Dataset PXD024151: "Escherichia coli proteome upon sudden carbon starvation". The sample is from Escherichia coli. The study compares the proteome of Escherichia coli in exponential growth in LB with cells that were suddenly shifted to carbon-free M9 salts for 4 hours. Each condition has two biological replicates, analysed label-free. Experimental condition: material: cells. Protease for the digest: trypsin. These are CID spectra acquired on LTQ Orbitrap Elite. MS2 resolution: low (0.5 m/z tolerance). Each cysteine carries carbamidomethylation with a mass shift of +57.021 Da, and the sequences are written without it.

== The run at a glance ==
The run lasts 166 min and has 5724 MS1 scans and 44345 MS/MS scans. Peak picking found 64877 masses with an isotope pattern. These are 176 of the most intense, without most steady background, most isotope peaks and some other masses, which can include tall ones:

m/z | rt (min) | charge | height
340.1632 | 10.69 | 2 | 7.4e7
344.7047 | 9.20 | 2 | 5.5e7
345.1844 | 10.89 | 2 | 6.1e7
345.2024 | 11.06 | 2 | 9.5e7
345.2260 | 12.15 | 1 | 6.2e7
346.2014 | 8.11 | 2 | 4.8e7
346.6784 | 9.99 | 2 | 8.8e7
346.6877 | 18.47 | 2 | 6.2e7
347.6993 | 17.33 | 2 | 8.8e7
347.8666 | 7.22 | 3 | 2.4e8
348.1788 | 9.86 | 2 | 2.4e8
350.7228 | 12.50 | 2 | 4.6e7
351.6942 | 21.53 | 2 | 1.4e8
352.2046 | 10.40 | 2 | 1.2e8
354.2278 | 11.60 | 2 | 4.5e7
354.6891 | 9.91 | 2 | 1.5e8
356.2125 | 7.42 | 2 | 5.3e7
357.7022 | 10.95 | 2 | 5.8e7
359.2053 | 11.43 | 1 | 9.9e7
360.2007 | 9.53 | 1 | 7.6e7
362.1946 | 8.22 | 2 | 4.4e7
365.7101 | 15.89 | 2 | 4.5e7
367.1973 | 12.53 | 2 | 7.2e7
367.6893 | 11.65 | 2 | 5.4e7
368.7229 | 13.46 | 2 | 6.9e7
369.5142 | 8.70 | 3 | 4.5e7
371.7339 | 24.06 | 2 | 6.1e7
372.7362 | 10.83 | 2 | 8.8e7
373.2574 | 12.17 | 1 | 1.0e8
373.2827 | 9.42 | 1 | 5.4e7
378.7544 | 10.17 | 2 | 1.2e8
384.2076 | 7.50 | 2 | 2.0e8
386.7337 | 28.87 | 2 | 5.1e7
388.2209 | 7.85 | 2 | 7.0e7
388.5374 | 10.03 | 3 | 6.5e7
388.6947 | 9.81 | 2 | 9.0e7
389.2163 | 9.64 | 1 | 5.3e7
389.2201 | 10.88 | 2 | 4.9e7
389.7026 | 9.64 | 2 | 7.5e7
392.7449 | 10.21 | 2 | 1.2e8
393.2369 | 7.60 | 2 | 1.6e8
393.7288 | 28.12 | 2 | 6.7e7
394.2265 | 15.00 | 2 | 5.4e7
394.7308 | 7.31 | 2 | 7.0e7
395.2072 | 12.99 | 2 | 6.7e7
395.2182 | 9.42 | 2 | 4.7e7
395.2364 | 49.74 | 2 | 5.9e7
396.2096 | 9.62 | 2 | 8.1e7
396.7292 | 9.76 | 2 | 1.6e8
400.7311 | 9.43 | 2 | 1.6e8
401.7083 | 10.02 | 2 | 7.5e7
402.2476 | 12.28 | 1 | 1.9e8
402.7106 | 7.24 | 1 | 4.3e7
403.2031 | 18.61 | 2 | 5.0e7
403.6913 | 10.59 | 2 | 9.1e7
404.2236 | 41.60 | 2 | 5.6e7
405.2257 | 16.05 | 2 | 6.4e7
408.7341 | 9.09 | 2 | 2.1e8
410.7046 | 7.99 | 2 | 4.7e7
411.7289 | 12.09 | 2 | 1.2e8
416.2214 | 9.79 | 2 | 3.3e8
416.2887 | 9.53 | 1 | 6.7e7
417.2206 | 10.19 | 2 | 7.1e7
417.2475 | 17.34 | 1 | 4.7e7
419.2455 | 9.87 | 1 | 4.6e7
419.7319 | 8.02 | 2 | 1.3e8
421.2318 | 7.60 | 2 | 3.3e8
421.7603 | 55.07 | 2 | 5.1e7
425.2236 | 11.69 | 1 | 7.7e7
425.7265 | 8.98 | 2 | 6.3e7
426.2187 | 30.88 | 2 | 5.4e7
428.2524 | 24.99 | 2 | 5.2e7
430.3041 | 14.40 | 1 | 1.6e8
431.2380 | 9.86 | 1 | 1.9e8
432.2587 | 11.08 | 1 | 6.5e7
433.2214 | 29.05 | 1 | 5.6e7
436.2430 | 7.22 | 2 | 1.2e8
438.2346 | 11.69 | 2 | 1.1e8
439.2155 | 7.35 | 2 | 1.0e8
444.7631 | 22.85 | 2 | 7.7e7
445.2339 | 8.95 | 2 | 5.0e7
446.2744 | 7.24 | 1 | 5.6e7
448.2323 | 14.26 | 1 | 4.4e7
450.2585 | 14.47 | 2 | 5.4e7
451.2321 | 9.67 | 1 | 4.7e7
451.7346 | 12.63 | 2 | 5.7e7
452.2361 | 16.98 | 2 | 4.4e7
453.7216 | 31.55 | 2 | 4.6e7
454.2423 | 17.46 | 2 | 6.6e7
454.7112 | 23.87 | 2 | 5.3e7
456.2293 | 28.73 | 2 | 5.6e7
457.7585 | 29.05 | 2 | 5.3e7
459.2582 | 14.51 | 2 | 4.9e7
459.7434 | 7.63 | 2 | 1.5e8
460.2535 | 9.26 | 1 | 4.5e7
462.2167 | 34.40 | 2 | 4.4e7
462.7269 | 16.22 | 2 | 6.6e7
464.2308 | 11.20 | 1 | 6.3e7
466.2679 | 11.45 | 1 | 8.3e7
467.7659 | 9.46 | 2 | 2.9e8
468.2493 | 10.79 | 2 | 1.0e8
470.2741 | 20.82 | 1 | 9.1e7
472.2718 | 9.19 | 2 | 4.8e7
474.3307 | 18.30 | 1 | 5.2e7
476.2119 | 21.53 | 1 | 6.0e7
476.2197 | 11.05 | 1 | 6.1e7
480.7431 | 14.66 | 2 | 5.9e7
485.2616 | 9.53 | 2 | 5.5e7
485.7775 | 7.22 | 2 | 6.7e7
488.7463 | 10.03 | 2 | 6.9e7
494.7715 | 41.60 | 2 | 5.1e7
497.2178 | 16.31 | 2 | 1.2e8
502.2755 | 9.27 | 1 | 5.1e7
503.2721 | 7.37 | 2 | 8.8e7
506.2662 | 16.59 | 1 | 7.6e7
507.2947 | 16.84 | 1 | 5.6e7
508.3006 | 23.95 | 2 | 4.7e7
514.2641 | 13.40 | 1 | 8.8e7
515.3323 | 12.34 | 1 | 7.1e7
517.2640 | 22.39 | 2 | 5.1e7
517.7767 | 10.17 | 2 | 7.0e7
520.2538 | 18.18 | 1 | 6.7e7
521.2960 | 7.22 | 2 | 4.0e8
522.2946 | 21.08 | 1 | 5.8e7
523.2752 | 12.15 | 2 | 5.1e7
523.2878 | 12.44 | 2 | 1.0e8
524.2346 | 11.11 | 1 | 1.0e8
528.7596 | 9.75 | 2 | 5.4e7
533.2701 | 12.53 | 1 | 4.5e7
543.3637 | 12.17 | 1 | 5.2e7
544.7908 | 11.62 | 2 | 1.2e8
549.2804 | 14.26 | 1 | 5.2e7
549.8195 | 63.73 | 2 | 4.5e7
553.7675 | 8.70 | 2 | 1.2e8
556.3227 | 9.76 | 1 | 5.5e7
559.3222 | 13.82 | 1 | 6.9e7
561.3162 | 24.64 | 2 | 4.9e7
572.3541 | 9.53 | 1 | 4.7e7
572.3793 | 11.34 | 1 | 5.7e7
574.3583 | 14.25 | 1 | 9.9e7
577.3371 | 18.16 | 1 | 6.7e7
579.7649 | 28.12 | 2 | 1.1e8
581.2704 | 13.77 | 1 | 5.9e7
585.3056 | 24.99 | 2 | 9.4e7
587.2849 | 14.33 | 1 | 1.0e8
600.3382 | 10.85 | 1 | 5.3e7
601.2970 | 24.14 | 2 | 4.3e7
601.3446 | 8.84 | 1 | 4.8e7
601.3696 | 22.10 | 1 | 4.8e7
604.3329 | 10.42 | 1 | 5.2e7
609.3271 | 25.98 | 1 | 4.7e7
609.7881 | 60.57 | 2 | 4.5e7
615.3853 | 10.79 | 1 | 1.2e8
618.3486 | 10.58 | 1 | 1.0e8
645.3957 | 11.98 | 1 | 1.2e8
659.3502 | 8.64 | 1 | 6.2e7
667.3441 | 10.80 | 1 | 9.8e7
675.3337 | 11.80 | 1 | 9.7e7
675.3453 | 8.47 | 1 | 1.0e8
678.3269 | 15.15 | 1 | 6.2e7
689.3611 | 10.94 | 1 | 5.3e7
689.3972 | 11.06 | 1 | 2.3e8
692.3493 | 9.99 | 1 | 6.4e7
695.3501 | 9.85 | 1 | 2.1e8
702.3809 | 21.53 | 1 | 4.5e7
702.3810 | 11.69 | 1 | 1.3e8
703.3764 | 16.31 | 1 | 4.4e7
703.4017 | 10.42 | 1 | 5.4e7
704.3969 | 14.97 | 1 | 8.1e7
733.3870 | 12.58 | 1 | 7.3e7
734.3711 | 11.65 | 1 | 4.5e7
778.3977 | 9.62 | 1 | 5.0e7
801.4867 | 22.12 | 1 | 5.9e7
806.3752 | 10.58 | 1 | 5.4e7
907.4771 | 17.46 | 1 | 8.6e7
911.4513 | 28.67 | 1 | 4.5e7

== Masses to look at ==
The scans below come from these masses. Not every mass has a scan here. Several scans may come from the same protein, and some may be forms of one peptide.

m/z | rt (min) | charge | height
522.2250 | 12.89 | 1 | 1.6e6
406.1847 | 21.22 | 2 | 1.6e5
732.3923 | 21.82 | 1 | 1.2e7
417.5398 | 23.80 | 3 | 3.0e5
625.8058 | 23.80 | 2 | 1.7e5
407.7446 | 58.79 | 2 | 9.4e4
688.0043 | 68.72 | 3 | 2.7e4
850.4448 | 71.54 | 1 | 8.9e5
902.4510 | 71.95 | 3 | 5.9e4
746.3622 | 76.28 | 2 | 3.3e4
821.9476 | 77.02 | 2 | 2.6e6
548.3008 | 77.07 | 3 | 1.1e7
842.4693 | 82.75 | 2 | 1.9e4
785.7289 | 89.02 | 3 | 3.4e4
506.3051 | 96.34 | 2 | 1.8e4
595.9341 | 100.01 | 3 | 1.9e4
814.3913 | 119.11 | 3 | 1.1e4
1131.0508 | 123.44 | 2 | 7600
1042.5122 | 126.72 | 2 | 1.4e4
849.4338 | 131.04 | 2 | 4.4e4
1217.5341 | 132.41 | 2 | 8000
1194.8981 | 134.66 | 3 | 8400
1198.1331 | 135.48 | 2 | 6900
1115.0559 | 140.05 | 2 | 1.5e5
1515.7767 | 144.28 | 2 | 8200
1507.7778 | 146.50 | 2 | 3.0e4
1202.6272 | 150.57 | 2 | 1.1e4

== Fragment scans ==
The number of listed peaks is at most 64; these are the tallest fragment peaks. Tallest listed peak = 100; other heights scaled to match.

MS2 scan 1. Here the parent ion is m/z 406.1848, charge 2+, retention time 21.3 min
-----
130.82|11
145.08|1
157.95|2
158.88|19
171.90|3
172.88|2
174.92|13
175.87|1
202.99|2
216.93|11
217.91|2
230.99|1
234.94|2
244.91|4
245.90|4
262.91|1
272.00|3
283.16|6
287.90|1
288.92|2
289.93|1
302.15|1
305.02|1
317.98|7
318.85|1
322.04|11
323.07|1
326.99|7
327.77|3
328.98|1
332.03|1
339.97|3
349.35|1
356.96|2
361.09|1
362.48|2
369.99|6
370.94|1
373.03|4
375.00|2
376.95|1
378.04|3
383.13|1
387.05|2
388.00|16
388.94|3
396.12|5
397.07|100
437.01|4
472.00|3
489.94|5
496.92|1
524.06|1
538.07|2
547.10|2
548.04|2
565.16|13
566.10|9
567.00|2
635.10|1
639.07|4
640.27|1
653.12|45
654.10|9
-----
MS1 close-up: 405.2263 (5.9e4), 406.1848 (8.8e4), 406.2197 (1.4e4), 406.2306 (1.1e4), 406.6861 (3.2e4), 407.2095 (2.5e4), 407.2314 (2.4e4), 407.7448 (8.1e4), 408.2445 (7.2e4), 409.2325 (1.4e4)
Best candidate: SASEDFR, 99%
Matched peaks: y1+ = 174.92, y2+ = 322.04, y3+ = 437.01, y4+ = 566.10, y5+ = 653.12, y5++ = 326.99, y6++ = 362.48, b2+ = 158.88, b3+ = 245.90, b4+ = 375.00, b5+ = 489.94, y1-NH3+ = 157.95, b4-H2O+ = 356.96, b5-H2O+ = 472.00, a2+ = 130.82, precursor-H2O++ = 397.07, y4+ isotope = 567.00, y5+ isotope = 654.10

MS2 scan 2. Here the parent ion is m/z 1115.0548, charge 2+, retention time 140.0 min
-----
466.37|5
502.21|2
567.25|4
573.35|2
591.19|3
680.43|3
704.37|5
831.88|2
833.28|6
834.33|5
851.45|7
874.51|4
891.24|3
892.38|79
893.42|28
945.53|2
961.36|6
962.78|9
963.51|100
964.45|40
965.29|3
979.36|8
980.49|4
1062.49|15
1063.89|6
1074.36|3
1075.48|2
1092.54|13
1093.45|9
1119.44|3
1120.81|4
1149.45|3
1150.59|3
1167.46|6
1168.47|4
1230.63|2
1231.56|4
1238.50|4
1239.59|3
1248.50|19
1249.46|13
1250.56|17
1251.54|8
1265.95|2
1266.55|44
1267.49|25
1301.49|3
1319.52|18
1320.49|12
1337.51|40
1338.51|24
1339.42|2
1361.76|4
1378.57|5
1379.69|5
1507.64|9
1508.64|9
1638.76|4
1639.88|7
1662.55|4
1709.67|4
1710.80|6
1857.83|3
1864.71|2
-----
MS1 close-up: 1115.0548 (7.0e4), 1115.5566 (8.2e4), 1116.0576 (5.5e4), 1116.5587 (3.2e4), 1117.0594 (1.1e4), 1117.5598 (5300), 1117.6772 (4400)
Best candidate: TGTLFAMEQMGVAPDLTTFAK, 99%
Matched peaks: y5+ = 567.25, y6+ = 680.43, y8+ = 892.38, y9+ = 963.51, y10+ = 1062.49, y11+ = 1119.44, y12+ = 1250.56, y13+ = 1378.57, y14+ = 1507.64, y15+ = 1638.76, y16+ = 1709.67, b6+ = 591.19, b8+ = 851.45, b9+ = 979.36, b11+ = 1167.46, b12+ = 1266.55, b13+ = 1337.51, b18+ = 1864.71, b5-H2O+ = 502.21, b6-H2O+ = 573.35, b7-H2O+ = 704.37, b8-H2O+ = 833.28, b9-H2O+ = 961.36, b10-H2O+ = 1092.54, b11-H2O+ = 1149.45, b12-H2O+ = 1248.50, b13-H2O+ = 1319.52, a12+ = 1238.50, y8+ isotope = 893.42, y9+ isotope = 964.45, b9+ isotope = 980.49, b10-H2O+ isotope = 1093.45, b11-H2O+ isotope = 1150.59, b11+ isotope = 1168.47, y12+ isotope = 1251.54, b12+ isotope = 1267.49, b13+ isotope = 1338.51, y14+ isotope = 1508.64

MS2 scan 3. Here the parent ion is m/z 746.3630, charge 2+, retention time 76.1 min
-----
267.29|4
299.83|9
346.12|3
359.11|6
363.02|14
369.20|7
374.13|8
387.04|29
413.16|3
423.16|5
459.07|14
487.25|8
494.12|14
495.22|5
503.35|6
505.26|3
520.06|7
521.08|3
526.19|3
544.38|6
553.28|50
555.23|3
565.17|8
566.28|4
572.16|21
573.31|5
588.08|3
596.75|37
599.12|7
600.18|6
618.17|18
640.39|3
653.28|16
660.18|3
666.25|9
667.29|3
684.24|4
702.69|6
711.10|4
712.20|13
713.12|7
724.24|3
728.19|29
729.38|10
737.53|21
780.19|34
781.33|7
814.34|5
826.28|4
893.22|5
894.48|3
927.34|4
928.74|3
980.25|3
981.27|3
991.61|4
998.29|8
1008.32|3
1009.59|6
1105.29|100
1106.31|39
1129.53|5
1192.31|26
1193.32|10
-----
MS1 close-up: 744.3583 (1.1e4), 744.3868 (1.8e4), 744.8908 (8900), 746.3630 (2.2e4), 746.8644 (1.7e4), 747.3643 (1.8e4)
Best candidate: GEISPDINTAMTSR, 99%
Matched peaks: y3+ = 363.02, y4+ = 494.12, y5+ = 565.17, y6+ = 666.25, y7+ = 780.19, y8+ = 893.22, y9+ = 1008.32, y10+ = 1105.29, y10++ = 553.28, y11+ = 1192.31, y11++ = 596.75, y12++ = 653.28, b4+ = 387.04, b6+ = 599.12, b7+ = 712.20, b8+ = 826.28, b9+ = 927.34, b10+ = 998.29, b10-H2O+ = 980.25, a4+ = 359.11, a7+ = 684.24, precursor-H2O++ = 737.53, y4+ isotope = 495.22, y6+ isotope = 667.29, b7+ isotope = 713.12, y7+ isotope = 781.33, y10+ isotope = 1106.31, y11+ isotope = 1193.32

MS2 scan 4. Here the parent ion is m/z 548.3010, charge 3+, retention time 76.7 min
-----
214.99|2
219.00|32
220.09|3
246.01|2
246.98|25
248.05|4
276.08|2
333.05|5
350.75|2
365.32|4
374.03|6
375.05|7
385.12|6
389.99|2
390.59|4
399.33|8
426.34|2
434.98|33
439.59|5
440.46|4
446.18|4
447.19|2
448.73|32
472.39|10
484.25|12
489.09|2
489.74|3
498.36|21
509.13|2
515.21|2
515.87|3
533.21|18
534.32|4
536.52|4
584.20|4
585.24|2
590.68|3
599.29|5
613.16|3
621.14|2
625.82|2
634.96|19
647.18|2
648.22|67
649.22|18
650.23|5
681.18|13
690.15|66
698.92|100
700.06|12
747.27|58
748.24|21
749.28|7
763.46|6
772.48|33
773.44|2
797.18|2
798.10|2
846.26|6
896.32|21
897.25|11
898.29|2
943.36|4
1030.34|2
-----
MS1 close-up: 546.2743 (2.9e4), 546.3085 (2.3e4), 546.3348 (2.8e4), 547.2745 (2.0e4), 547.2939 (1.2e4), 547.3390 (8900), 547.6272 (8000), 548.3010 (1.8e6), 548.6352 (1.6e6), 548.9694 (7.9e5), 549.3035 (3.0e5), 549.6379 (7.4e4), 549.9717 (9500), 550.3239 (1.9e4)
Best candidate: VFQTHSPVVDSISVK, 99%
Matched peaks: y2+ = 246.01, y3+ = 333.05, y4+ = 446.18, y5+ = 533.21, y6+ = 648.22, y7+ = 747.27, y7++ = 374.03, y8+ = 846.26, y9+ = 943.36, y9++ = 472.39, y10++ = 515.87, y11++ = 584.20, y12++ = 634.96, y13++ = 698.92, y14++ = 772.48, b2+ = 246.98, b3+ = 375.05, b5+ = 613.16, b7++ = 399.33, b8+ = 896.32, b8++ = 448.73, b9++ = 498.36, b11++ = 599.29, b8-H2O++ = 439.59, b9-H2O++ = 489.09, a2+ = 219.00, y5+ isotope = 534.32, y6+ isotope = 649.22, y7+ isotope = 748.24, b8+ isotope = 897.25

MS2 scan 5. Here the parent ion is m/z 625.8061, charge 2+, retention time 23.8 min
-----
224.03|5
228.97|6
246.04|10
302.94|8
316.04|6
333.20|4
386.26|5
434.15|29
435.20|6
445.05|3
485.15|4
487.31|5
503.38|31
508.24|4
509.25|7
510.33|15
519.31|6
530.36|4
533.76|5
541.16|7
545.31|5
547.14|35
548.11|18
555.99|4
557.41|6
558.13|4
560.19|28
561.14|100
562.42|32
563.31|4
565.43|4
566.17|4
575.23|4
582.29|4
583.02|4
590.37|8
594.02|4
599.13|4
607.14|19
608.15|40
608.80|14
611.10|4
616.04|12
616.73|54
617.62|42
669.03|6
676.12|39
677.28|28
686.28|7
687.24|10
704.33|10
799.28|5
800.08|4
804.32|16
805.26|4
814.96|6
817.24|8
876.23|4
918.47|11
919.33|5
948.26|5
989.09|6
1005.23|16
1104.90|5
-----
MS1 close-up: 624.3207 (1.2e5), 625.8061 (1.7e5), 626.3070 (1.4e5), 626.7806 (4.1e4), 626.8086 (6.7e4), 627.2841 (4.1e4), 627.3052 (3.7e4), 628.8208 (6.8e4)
Best candidate: MNSNKELMQR, 99%
Matched peaks: y2+ = 302.94, y3+ = 434.15, y4+ = 547.14, y5+ = 676.12, y6+ = 804.32, y7+ = 918.47, y8+ = 1005.23, y8++ = 503.38, y9++ = 560.19, b2+ = 246.04, b5+ = 575.23, b6+ = 704.33, b7+ = 817.24, b8+ = 948.26, b2-NH3+ = 228.97, b3-NH3+ = 316.04, b5-NH3+ = 558.13, b6-H2O+ = 686.28, b6-NH3+ = 687.24, b7-H2O+ = 799.28, precursor-H2O++ = 616.73, y3+ isotope = 435.20, y6+ isotope = 805.26, y7+ isotope = 919.33

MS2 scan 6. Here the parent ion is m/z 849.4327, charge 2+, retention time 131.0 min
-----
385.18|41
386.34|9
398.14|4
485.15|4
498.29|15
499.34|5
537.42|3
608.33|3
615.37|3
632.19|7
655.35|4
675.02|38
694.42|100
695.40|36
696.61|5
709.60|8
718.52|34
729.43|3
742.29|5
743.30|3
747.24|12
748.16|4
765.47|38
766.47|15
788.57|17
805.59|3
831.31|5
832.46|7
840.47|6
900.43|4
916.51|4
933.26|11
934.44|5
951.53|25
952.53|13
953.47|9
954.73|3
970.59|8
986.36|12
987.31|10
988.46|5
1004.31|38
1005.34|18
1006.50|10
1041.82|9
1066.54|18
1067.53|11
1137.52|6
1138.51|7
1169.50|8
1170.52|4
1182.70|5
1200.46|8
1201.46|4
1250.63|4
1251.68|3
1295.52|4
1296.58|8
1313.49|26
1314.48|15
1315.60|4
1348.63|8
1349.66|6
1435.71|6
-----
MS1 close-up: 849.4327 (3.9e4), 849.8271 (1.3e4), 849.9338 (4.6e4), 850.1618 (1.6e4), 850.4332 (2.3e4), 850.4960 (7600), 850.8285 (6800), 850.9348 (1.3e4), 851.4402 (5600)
Best candidate: MMSPNADWAPVLPIR, 99%
Matched peaks: y3+ = 385.18, y4+ = 498.29, y6+ = 694.42, y7+ = 765.47, y8+ = 951.53, y9+ = 1066.54, y10+ = 1137.52, y12+ = 1348.63, y12++ = 675.02, y13+ = 1435.71, y13++ = 718.52, b6+ = 632.19, b7+ = 747.24, b8+ = 933.26, b9+ = 1004.31, b11+ = 1200.46, b12+ = 1313.49, b9-H2O+ = 986.36, b12-H2O+ = 1295.52, b12-NH3+ = 1296.58, precursor-H2O++ = 840.47, y3+ isotope = 386.34, y4+ isotope = 499.34, y6+ isotope = 695.40, b7+ isotope = 748.16, y7+ isotope = 766.47, y8+ isotope = 952.53, b9+ isotope = 1005.34, y9+ isotope = 1067.53, b11+ isotope = 1201.46, b12+ isotope = 1314.48, y12+ isotope = 1349.66

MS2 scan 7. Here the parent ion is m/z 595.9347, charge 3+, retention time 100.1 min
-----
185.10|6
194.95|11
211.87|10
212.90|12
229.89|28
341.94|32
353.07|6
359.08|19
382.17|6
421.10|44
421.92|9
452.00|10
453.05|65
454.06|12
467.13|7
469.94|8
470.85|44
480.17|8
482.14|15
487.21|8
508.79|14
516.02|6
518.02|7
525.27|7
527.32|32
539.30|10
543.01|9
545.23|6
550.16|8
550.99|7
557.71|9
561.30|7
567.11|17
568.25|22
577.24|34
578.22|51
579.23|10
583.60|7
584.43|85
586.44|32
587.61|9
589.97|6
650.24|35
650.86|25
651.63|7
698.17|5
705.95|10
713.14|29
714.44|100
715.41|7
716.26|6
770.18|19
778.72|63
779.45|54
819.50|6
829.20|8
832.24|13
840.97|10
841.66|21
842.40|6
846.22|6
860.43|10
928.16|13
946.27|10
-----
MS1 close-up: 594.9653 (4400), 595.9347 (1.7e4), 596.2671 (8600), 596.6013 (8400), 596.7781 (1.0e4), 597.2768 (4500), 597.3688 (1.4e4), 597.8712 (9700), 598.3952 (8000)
Best candidate: DNEQDMIVKEMYDR, 99%
Matched peaks: y3+ = 453.05, y5+ = 713.14, y6++ = 421.10, y7++ = 470.85, y8++ = 527.32, y10++ = 650.24, y11++ = 714.44, y12++ = 778.72, y13+++ = 557.71, b2+ = 229.89, b3+ = 359.08, b4+ = 487.21, b7+ = 846.22, y4-NH3+ = 567.11, b2-NH3+ = 212.90, b7-NH3+ = 829.20, precursor-H2O+++ = 589.97, y3+ isotope = 454.06

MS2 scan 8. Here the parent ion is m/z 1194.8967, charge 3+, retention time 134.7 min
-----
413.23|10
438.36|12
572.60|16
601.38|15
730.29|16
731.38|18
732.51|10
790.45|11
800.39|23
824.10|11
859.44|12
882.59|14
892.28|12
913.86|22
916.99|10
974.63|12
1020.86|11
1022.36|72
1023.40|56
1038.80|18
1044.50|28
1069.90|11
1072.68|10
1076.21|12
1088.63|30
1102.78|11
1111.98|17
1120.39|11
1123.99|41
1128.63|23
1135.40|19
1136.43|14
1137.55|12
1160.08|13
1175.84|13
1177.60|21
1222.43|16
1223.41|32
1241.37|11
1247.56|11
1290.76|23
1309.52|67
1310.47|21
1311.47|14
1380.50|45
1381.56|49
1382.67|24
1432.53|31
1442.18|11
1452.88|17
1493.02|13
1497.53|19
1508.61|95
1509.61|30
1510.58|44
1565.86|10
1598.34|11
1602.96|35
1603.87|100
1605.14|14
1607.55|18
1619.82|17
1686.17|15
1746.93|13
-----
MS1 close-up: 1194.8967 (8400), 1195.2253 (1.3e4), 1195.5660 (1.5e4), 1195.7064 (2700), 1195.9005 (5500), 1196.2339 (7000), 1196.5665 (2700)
Best candidate: TLYPDAETIKNGEWQNDVGAASSIYEEYYQK, 99%
Matched peaks: y5+ = 730.29, y7+ = 1022.36, y8+ = 1135.40, y9+ = 1222.43, y10+ = 1309.52, y11+ = 1380.50, y13+ = 1508.61, y14+ = 1607.55, y18++ = 1076.21, y26++ = 1497.53, y28++ = 1602.96, b13+ = 1432.53, y20-H2O++ = 1160.08, b21-H2O++ = 1128.63, y7+ isotope = 1023.40, y8+ isotope = 1136.43, y10+ isotope = 1310.47, y11+ isotope = 1381.56, y13+ isotope = 1509.61

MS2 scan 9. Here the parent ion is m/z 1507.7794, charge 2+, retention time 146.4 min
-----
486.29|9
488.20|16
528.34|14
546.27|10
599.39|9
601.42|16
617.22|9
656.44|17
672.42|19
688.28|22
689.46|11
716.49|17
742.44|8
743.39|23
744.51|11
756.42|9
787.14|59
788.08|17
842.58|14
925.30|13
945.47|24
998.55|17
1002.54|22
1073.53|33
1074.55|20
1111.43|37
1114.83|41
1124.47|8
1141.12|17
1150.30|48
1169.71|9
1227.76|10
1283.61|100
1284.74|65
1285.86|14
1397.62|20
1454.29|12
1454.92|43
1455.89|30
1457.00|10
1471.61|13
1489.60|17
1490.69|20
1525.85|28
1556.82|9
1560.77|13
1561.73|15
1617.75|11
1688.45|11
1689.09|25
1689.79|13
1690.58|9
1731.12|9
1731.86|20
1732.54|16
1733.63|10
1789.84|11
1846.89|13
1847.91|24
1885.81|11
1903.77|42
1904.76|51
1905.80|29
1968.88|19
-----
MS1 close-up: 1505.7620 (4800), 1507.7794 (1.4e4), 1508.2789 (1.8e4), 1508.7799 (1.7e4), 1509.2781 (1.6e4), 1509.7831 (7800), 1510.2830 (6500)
Best candidate: AEVMDAVAPGGLGGTYAGNPIACVAALEVLK, 99%
Matched peaks: y4+ = 488.20, y5+ = 601.42, y6+ = 672.42, y7+ = 743.39, y8+ = 842.58, y9+ = 1002.54, y10+ = 1073.53, y12+ = 1283.61, y13+ = 1397.62, y14+ = 1454.92, y15+ = 1525.85, y17+ = 1789.84, y18+ = 1846.89, y19+ = 1903.77, y23++ = 1114.83, y24++ = 1150.30, b5+ = 546.27, b6+ = 617.22, b7+ = 716.49, b8+ = 787.14, b11+ = 998.55, b12+ = 1111.43, b16+ = 1489.60, b17+ = 1560.77, b18+ = 1617.75, b19+ = 1731.86, b5-H2O+ = 528.34, b6-H2O+ = 599.39, b16-H2O+ = 1471.61, a7+ = 688.28, y7+ isotope = 744.51, b8+ isotope = 788.08, y10+ isotope = 1074.55, y12+ isotope = 1284.74, y14+ isotope = 1455.89, b16+ isotope = 1490.69, b17+ isotope = 1561.73, y19+ isotope = 1904.76

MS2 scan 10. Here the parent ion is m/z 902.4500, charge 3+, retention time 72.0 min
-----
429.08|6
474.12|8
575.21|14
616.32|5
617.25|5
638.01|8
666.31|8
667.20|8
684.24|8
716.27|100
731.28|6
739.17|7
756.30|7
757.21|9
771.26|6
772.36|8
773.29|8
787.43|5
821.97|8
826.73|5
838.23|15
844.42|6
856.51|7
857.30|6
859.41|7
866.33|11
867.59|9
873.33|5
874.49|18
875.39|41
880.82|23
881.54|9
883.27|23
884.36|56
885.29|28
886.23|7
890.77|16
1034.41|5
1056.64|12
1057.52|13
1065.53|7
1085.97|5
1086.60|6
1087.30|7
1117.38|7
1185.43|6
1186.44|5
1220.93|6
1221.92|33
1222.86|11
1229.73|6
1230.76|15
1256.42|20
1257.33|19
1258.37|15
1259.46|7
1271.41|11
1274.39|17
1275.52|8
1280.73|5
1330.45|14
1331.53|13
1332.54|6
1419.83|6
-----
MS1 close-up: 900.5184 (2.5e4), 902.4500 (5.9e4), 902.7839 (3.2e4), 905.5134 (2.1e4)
Best candidate: no peptide assigned

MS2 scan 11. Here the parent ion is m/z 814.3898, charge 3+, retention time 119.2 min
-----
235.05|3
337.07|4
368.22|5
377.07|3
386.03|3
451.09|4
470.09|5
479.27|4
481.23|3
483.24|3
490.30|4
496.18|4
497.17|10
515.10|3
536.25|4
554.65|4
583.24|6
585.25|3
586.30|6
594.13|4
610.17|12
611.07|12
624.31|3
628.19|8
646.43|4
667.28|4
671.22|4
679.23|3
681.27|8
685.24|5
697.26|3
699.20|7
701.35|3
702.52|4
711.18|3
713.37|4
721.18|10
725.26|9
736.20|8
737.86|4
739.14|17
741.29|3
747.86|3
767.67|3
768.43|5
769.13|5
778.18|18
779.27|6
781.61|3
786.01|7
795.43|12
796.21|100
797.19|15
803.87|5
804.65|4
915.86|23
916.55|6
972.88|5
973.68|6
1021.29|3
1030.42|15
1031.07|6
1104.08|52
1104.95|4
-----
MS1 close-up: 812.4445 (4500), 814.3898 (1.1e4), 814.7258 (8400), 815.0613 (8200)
Best candidate: SFFDNPQMALAKDNEQDMIVK, 90%
Matched peaks: y4+ = 490.30, y10++ = 610.17, y12++ = 702.52, y13++ = 737.86, y16++ = 915.86, y18++ = 1030.42, y19++ = 1104.08, b2+ = 235.05, b4+ = 497.17, b4-H2O+ = 479.27

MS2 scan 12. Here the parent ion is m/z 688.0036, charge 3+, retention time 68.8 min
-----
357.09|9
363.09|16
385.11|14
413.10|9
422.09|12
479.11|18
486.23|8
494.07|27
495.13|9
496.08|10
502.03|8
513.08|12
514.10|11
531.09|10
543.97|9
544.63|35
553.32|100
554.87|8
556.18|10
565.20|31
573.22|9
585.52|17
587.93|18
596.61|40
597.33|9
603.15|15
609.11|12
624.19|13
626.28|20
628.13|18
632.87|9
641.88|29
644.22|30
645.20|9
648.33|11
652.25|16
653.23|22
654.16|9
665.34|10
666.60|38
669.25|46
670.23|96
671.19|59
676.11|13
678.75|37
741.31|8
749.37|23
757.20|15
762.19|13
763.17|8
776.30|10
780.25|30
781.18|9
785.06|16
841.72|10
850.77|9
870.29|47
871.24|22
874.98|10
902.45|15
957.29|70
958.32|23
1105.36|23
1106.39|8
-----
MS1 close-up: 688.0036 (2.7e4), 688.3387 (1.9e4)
Against scan 3, this peptide measures about 570.28 Da heavier. The peaks in common include that scan's y3+, y4+, y5+, y7+, y10+, y10++, y11++ and y12++. Moved by the same mass: that scan's b4+ to 957.29 (b9+ here).
Best candidate: DAQQKGEISPDINTAMTSR, 99%
Matched peaks: y3+ = 363.09, y4+ = 494.07, y5+ = 565.20, y7+ = 780.25, y10+ = 1105.36, y10++ = 553.32, y11++ = 596.61, y12++ = 653.23, b6+ = 628.13, b7+ = 757.20, b8+ = 870.29, b9+ = 957.29, b9++ = 479.11, b12++ = 641.88, b14++ = 749.37, b16++ = 850.77, y7-H2O+ = 762.19, b12-H2O++ = 632.87, y4+ isotope = 495.13, y7+ isotope = 781.18, b8+ isotope = 871.24, b9+ isotope = 958.32, y10+ isotope = 1106.39

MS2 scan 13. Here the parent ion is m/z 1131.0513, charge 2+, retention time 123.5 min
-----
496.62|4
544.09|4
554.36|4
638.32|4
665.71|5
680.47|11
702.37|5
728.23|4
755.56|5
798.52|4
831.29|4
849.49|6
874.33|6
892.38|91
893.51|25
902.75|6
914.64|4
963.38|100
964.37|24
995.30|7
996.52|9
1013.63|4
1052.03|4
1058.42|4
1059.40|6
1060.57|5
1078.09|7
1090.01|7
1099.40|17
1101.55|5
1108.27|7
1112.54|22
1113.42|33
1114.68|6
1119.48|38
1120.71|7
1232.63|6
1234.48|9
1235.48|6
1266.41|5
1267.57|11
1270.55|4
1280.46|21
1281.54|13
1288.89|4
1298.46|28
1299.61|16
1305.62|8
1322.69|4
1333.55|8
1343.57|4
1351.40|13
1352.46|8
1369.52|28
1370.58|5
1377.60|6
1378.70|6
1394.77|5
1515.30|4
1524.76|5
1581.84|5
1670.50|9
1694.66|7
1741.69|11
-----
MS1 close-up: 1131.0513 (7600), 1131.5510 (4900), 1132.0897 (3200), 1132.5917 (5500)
Compared with scan 2, this peptide measures about 31.99 Da heavier. Shared peaks include that scan's y6+, y8+, y9+ and y11+. Shifted by that mass: scan 2's b12+ to 1298.46, b13+ to 1369.52, y15+ to 1670.50, y16+ to 1741.69.
Best candidate: TGTLFAM[+15.9949]EQM[+15.9949]GVAPDLTTFAK, 99%
Matched peaks: y6+ = 680.47, y8+ = 892.38, y9+ = 963.38, y11+ = 1119.48, y15+ = 1670.50, y16+ = 1741.69, y19++ = 1052.03, b9+ = 995.30, b12+ = 1298.46, b13+ = 1369.52, b16+ = 1694.66, y8-H2O+ = 874.33, y11-H2O+ = 1101.55, y13-NH3+ = 1377.60, b12-H2O+ = 1280.46, b13-H2O+ = 1351.40, a12+ = 1270.55, y8+ isotope = 893.51, y9+ isotope = 964.37, b12-H2O+ isotope = 1281.54, b12+ isotope = 1299.61, b13+ isotope = 1370.58, y13-NH3+ isotope = 1378.70

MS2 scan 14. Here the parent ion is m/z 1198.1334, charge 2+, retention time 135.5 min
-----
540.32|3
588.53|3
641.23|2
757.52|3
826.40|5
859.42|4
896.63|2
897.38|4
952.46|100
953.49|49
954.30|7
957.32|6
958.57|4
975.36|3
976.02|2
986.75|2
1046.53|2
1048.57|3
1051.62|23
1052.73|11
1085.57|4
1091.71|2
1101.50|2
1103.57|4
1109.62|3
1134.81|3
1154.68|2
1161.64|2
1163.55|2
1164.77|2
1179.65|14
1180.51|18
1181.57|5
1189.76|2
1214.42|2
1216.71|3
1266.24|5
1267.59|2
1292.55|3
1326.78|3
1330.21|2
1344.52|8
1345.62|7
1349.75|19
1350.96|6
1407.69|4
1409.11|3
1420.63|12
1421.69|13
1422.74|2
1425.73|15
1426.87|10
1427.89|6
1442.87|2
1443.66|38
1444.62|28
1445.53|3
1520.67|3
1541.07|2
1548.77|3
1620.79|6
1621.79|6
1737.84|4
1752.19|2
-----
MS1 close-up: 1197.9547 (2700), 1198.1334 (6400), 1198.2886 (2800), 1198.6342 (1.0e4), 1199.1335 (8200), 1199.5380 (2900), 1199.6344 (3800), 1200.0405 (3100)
Best candidate: LTENVSMTVAGLQVPGPLMGGPAR, 90%
Matched peaks: y10+ = 952.46, y11+ = 1051.62, y12+ = 1179.65, y13+ = 1292.55, y14+ = 1349.75, y15+ = 1420.63, y17+ = 1620.79, b9+ = 975.36, b10+ = 1046.53, b11+ = 1103.57, b12+ = 1216.71, b13+ = 1344.52, b14+ = 1443.66, y12-H2O+ = 1161.64, b5-NH3+ = 540.32, b8-NH3+ = 859.42, b9-H2O+ = 957.32, b11-H2O+ = 1085.57, b14-H2O+ = 1425.73, y10+ isotope = 953.49, y11+ isotope = 1052.73, b13+ isotope = 1345.62, y15+ isotope = 1421.69, b14-H2O+ isotope = 1426.87, b14+ isotope = 1444.62, y17+ isotope = 1621.79

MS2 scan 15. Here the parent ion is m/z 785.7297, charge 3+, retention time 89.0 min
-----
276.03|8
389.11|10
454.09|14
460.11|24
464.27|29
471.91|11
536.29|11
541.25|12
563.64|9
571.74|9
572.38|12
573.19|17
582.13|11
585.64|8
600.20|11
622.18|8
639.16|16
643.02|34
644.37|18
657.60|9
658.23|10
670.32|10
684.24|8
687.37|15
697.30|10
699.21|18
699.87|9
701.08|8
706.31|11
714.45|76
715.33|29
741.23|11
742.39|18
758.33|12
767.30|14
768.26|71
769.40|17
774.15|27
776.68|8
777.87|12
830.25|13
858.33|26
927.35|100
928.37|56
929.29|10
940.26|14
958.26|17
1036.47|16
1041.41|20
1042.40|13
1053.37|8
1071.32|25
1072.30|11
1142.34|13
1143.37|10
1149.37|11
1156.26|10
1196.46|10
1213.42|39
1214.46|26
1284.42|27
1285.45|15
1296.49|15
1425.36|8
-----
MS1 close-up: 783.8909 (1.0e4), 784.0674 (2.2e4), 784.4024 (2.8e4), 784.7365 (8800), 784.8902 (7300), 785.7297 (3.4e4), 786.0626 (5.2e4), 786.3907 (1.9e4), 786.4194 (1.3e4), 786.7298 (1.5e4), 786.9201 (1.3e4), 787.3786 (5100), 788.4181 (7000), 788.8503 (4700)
Best candidate: EKGAQNGCIIAGDNPDAALALEK, 99%
Matched peaks: y2+ = 276.03, y3+ = 389.11, y4+ = 460.11, y5+ = 573.19, y6+ = 644.37, y8+ = 830.25, y9+ = 927.35, y9++ = 464.27, y10+ = 1041.41, y12+ = 1213.42, y13+ = 1284.42, y13++ = 643.02, y14++ = 699.21, b9+ = 958.26, b10+ = 1071.32, b10++ = 536.29, b11+ = 1142.34, b11++ = 571.74, b13++ = 657.60, b14++ = 714.45, y7-H2O+ = 697.30, y12-NH3+ = 1196.46, b9-H2O+ = 940.26, b10-H2O+ = 1053.37, b12++ or a6+ = 600.20, y9+ isotope = 928.37, y10+ isotope = 1042.40, b10+ isotope = 1072.30, b11+ isotope = 1143.37, y12+ isotope = 1214.46, y13+ isotope = 1285.45

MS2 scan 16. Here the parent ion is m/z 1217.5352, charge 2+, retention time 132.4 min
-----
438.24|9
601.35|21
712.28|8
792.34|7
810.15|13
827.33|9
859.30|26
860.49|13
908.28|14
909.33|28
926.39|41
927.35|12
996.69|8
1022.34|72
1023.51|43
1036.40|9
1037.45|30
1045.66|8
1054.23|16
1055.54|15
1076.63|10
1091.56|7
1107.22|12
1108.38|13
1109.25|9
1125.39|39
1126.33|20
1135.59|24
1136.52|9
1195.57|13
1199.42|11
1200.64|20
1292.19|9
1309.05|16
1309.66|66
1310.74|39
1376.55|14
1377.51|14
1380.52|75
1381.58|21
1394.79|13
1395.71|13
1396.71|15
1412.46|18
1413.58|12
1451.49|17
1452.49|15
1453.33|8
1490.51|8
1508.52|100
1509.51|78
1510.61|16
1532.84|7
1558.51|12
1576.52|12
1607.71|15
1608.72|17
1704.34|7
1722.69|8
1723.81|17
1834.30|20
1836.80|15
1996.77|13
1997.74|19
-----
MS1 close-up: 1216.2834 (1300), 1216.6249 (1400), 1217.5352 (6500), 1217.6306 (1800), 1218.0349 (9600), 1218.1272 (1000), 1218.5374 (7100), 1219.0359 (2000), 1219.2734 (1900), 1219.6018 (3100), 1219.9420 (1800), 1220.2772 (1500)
Relative to scan 8, this peptide measures about 1148.61 Da lighter. Shared peaks include that scan's y7+, y8+, y10+, y11+, y13+ and y14+.
Best candidate: N[-17.0265]GEWQNDVGAASSIYEEYYQK, 55%; or NGEWQ[-17.0265]NDVGAASSIYEEYYQK, 10%; or NGEWQN[-17.0265]DVGAASSIYEEYYQK, 5%; or something unlisted, 30%
These differ only in where the modification sits.
Matched peaks (top candidate): y3+ = 438.24, y4+ = 601.35, y6+ = 859.30, y7+ = 1022.34, y8+ = 1135.59, y10+ = 1309.66, y11+ = 1380.52, y12+ = 1451.49, y13+ = 1508.52, y14+ = 1607.71, y15+ = 1722.69, y16+ = 1836.80, b6+ = 712.28, b7+ = 827.33, b8+ = 926.39, b10+ = 1054.23, b11+ = 1125.39, b14+ = 1412.46, b16+ = 1704.34, b18+ = 1996.77, y13-H2O+ = 1490.51, b7-NH3+ = 810.15, b8-H2O+ = 908.28, b8-NH3+ = 909.33, b10-H2O+ = 1036.40, b11-H2O+ = 1107.22, b11-NH3+ = 1108.38, b15-NH3+ = 1558.51, y6+ isotope = 860.49, b8+ isotope = 927.35, y7+ isotope = 1023.51, b11-NH3+ isotope = 1109.25, b11+ isotope = 1126.33, y8+ isotope = 1136.52, y10+ isotope = 1310.74, y11+ isotope = 1381.58, b14+ isotope = 1413.58, y12+ isotope = 1452.49, y13+ isotope = 1509.51, y14+ isotope = 1608.72, b18+ isotope = 1997.74

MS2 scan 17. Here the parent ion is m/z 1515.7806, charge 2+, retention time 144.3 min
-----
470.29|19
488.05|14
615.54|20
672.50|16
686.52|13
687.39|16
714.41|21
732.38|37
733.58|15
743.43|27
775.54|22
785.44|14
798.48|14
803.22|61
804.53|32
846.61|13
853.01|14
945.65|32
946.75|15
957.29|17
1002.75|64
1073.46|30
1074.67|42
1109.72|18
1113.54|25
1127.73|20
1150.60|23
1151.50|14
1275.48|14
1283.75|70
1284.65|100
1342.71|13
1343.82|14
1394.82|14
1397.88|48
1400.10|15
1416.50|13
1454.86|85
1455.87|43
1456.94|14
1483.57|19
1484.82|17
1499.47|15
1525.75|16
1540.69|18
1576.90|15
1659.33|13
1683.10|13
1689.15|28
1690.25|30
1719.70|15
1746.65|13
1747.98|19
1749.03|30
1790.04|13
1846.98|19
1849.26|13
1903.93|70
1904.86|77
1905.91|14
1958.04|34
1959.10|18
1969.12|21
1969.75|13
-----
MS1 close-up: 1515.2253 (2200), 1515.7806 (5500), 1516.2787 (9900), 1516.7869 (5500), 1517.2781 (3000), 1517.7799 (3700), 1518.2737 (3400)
Against scan 9, the neutral mass is about 16.00 Da heavier. Shared peaks include that scan's y10+, y12+, y13+, y14+, y15+, y17+, y18+ and y19+. Moved by the same mass: scan 9's b7+ to 732.38, b8+ to 803.22, b12+ to 1127.73, b17+ to 1576.90, b19+ to 1747.98.
Best candidate: AEVM[+15.9949]DAVAPGGLGGTYAGNPIACVAALEVLK, 99%
Matched peaks: y6+ = 672.50, y7+ = 743.43, y9+ = 1002.75, y10+ = 1073.46, y12+ = 1283.75, y13+ = 1397.88, y14+ = 1454.86, y15+ = 1525.75, y16+ = 1689.15, y17+ = 1790.04, y18+ = 1846.98, y19+ = 1903.93, b7+ = 732.38, b8+ = 803.22, b10+ = 957.29, b12+ = 1127.73, b15+ = 1342.71, b17+ = 1576.90, b19+ = 1747.98, b21+ = 1958.04, y4-H2O+ = 470.29, b7-H2O+ = 714.41, b8-H2O+ = 785.44, b12-H2O+ = 1109.72, a8+ = 775.54, b7+ isotope = 733.58, b15+ isotope = 1343.82, y14+ isotope = 1455.87, y16+ isotope = 1690.25, y19+ isotope = 1904.86, b21+ isotope = 1959.10

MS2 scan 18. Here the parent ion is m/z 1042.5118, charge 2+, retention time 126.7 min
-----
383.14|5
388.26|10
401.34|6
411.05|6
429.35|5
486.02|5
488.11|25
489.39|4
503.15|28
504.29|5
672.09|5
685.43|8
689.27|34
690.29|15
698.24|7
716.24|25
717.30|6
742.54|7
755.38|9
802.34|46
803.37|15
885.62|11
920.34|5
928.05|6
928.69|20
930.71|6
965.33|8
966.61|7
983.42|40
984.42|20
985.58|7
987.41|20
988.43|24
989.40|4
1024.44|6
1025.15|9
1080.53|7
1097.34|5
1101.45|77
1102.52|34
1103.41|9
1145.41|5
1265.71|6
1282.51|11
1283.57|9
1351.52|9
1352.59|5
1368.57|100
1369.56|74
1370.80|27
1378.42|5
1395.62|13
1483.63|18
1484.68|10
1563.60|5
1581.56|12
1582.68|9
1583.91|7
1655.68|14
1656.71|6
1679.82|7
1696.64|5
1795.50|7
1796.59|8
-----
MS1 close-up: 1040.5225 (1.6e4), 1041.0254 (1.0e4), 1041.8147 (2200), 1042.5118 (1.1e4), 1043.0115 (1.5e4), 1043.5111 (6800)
Best candidate: DISLGDDPGINGQLWDVNR, 99%
Matched peaks: y3+ = 388.26, y4+ = 503.15, y5+ = 689.27, y6+ = 802.34, y8+ = 987.41, y9+ = 1101.45, y12+ = 1368.57, y13+ = 1483.63, y15+ = 1655.68, y17++ = 928.69, b4+ = 429.35, b7+ = 716.24, b10+ = 983.42, b11+ = 1097.34, b13+ = 1282.51, b14+ = 1395.62, b16+ = 1696.64, y12-NH3+ = 1351.52, b4-H2O+ = 411.05, b7-H2O+ = 698.24, b10-H2O+ = 965.33, b11-NH3+ = 1080.53, b15-H2O+ = 1563.60, b16-NH3+ = 1679.82, b15+ or y14-NH3+ = 1581.56, y4+ isotope = 504.29, y5+ isotope = 690.29, b7+ isotope = 717.30, y6+ isotope = 803.37, b10+ isotope = 984.42, y9+ isotope = 1102.52, b13+ isotope = 1283.57, y12-NH3+ isotope = 1352.59, y12+ isotope = 1369.56, y13+ isotope = 1484.68, y15+ isotope = 1656.71

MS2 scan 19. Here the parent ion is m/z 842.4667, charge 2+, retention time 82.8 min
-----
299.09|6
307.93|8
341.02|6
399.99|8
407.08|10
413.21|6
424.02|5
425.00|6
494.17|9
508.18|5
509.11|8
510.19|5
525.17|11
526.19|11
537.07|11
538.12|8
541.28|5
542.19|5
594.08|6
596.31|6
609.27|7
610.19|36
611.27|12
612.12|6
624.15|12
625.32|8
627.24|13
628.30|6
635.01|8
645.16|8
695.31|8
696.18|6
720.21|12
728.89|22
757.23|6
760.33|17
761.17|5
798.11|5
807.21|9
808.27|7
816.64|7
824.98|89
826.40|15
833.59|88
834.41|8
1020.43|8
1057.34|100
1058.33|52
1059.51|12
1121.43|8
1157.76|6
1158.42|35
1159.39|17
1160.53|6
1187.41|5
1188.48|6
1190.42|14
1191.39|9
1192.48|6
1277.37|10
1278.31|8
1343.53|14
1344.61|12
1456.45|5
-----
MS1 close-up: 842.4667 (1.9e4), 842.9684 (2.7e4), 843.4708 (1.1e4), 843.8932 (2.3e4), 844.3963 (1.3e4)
Best candidate: QVIGQTPTVDNSALIK, 90%
Matched peaks: y6+ = 645.16, y7+ = 760.33, y10+ = 1057.34, y11+ = 1158.42, y13+ = 1343.53, y14+ = 1456.45, y14++ = 728.89, b3+ = 341.02, b6+ = 627.24, b5-H2O+ = 508.18, b5-NH3+ = 509.11, b6-H2O+ = 609.27, b6-NH3+ = 610.19, b8-H2O+ = 807.21, precursor-H2O++ = 833.59, b6-NH3+ isotope = 611.27, y7+ isotope = 761.17, y10+ isotope = 1058.33, y11+ isotope = 1159.39, y13+ isotope = 1344.61

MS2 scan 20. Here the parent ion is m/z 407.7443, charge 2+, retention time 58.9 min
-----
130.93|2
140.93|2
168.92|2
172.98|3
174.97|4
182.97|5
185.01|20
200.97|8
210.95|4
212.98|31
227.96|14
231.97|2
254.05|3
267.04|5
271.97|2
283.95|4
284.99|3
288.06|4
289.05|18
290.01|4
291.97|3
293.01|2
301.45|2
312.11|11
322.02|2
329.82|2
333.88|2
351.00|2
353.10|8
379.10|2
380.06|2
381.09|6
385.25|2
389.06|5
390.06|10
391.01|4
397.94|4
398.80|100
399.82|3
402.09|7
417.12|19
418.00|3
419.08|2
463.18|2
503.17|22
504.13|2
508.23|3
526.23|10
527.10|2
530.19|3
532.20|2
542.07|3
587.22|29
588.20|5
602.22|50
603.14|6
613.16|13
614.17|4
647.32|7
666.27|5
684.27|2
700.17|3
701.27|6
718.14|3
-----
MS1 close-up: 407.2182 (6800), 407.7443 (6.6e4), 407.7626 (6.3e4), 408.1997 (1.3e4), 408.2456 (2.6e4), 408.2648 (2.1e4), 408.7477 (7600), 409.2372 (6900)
Best candidate: INGIELR, 99%
Matched peaks: y1+ = 174.97, y2+ = 288.06, y3+ = 417.12, y4+ = 530.19, y5+ = 587.22, y6+ = 701.27, b2+ = 227.96, b2-NH3+ = 210.95, b3-H2O+ = 267.04, b4-NH3+ = 381.09, precursor-H2O++ = 398.80, y3+ isotope = 418.00, y5+ isotope = 588.20

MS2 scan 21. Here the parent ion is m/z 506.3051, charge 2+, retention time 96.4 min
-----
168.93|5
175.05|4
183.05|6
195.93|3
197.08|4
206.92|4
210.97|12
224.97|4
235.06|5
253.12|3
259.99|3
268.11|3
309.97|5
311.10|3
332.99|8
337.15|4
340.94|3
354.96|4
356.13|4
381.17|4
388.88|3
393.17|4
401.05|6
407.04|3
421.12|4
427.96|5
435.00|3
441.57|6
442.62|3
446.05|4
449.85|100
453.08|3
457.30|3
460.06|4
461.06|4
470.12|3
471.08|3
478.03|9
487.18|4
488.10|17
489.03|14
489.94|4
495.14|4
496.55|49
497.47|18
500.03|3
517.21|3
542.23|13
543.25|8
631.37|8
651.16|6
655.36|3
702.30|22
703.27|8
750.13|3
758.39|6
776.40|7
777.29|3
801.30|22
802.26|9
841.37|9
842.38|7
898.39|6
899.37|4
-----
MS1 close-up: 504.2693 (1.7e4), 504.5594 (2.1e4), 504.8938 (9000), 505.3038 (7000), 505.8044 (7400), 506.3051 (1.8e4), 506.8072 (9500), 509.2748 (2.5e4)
Best candidate: LPVANALWK, 99%
Matched peaks: y2+ = 332.99, y4+ = 517.21, y6+ = 702.30, y7+ = 801.30, y8+ = 898.39, y8++ = 449.85, b2+ = 210.97, b4+ = 381.17, b5+ = 495.14, a2+ = 183.05, y6+ isotope = 703.27, y7+ isotope = 802.26, y8+ isotope = 899.37

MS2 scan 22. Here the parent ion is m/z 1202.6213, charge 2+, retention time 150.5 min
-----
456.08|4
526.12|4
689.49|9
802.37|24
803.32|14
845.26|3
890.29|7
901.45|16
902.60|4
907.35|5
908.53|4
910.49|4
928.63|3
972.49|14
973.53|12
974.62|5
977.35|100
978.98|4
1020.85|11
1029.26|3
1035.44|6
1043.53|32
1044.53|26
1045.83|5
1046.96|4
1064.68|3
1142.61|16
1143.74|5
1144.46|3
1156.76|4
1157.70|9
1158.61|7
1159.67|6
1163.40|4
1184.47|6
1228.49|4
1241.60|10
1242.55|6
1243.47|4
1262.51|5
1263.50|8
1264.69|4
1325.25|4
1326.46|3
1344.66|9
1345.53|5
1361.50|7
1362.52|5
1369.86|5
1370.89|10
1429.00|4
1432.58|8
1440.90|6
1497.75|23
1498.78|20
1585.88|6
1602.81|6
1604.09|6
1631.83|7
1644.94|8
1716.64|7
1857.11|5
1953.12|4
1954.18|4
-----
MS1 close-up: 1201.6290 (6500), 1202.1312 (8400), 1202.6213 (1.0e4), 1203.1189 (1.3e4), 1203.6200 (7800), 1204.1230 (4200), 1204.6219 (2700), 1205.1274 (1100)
Best candidate: NYSSPPNFGAQVVAAVLNDEALK, 99%
Matched peaks: y6+ = 689.49, y7+ = 802.37, y8+ = 901.45, y9+ = 972.49, y10+ = 1043.53, y11+ = 1142.61, y12+ = 1241.60, y13+ = 1369.86, y14+ = 1440.90, y15+ = 1497.75, y16+ = 1644.94, y18++ = 928.63, y19+ = 1953.12, y19++ = 977.35, y20++ = 1020.85, b8+ = 907.35, b10+ = 1035.44, b11+ = 1163.40, b12+ = 1262.51, b13+ = 1361.50, b14+ = 1432.58, b16+ = 1602.81, b8-NH3+ = 890.29, b13-NH3+ = 1344.66, y7+ isotope = 803.32, y8+ isotope = 902.60, y10+ isotope = 1044.53, y11+ isotope = 1143.74, y12+ isotope = 1242.55, b13-NH3+ isotope = 1345.53, b13+ isotope = 1362.52, y15+ isotope = 1498.78, y19+ isotope = 1954.18

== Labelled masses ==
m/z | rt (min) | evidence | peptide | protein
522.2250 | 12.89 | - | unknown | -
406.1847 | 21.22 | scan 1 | SASEDFR | cydD
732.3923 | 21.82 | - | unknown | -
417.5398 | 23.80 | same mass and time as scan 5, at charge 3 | MNSNKELMQR | gabT
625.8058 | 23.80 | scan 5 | MNSNKELMQR | gabT
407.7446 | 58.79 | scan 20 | INGIELR | cydD
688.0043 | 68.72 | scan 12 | DAQQKGEISPDINTAMTSR | uidR
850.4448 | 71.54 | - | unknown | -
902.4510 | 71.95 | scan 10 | unknown | -
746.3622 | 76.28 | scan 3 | GEISPDINTAMTSR | uidR
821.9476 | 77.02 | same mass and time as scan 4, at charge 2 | VFQTHSPVVDSISVK | rplS
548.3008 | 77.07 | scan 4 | VFQTHSPVVDSISVK | rplS
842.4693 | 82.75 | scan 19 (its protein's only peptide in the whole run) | QVIGQTPTVDNSALIK | fliH (rests on one peptide)
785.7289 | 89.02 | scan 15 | EKGAQNGCIIAGDNPDAALALEK | carA
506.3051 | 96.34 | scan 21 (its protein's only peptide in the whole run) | LPVANALWK | araA (rests on one peptide)
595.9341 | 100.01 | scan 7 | DNEQDMIVKEMYDR | lptE
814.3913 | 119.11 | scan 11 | SFFDNPQMALAKDNEQDMIVK | lptE
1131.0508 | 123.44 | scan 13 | TGTLFAM[+15.9949]EQM[+15.9949]GVAPDLTTFAK | gabT
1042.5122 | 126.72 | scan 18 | DISLGDDPGINGQLWDVNR | ftsP
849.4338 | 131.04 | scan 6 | MMSPNADWAPVLPIR | ftsP
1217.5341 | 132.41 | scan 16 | N[-17.0265]GEWQNDVGAASSIYEEYYQK (uncertain) | potD, if the peptide is right
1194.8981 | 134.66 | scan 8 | TLYPDAETIKNGEWQNDVGAASSIYEEYYQK | potD
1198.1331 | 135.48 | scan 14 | LTENVSMTVAGLQVPGPLMGGPAR | ftsP
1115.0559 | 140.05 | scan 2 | TGTLFAMEQMGVAPDLTTFAK | gabT
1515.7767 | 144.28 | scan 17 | AEVM[+15.9949]DAVAPGGLGGTYAGNPIACVAALEVLK | gabT
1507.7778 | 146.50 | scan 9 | AEVMDAVAPGGLGGTYAGNPIACVAALEVLK | gabT
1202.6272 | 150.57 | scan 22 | NYSSPPNFGAQVVAAVLNDEALK | tyrB

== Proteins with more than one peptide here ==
- Scans 1 and 20: 2 peptides of Glutathione/L-cysteine transport system ATP-binding/permease protein CydD (cydD, P29018). These scans cover residues 230-236 and 408-414 of its 588 residues.
- Scans 2, 5, 9, 13 and 17: 3 peptides of 4-aminobutyrate aminotransferase GabT (gabT, P22256). These scans cover residues 1-10, 248-268 and 283-313 of its 426 residues.
- Scans 3 and 12: 2 peptides of HTH-type transcriptional regulator UidR (uidR, P0ACT8). These scans cover residues 139-157 of its 196 residues.
- Scans 6, 14 and 18: 3 peptides of Cell division protein FtsP (ftsP, P26648). These scans cover residues 95-133 and 355-373 of its 470 residues.
- Scans 7 and 11: 2 peptides of LPS-assembly lipoprotein LptE (lptE, P0ADC1). These scans cover residues 125-150 of its 193 residues.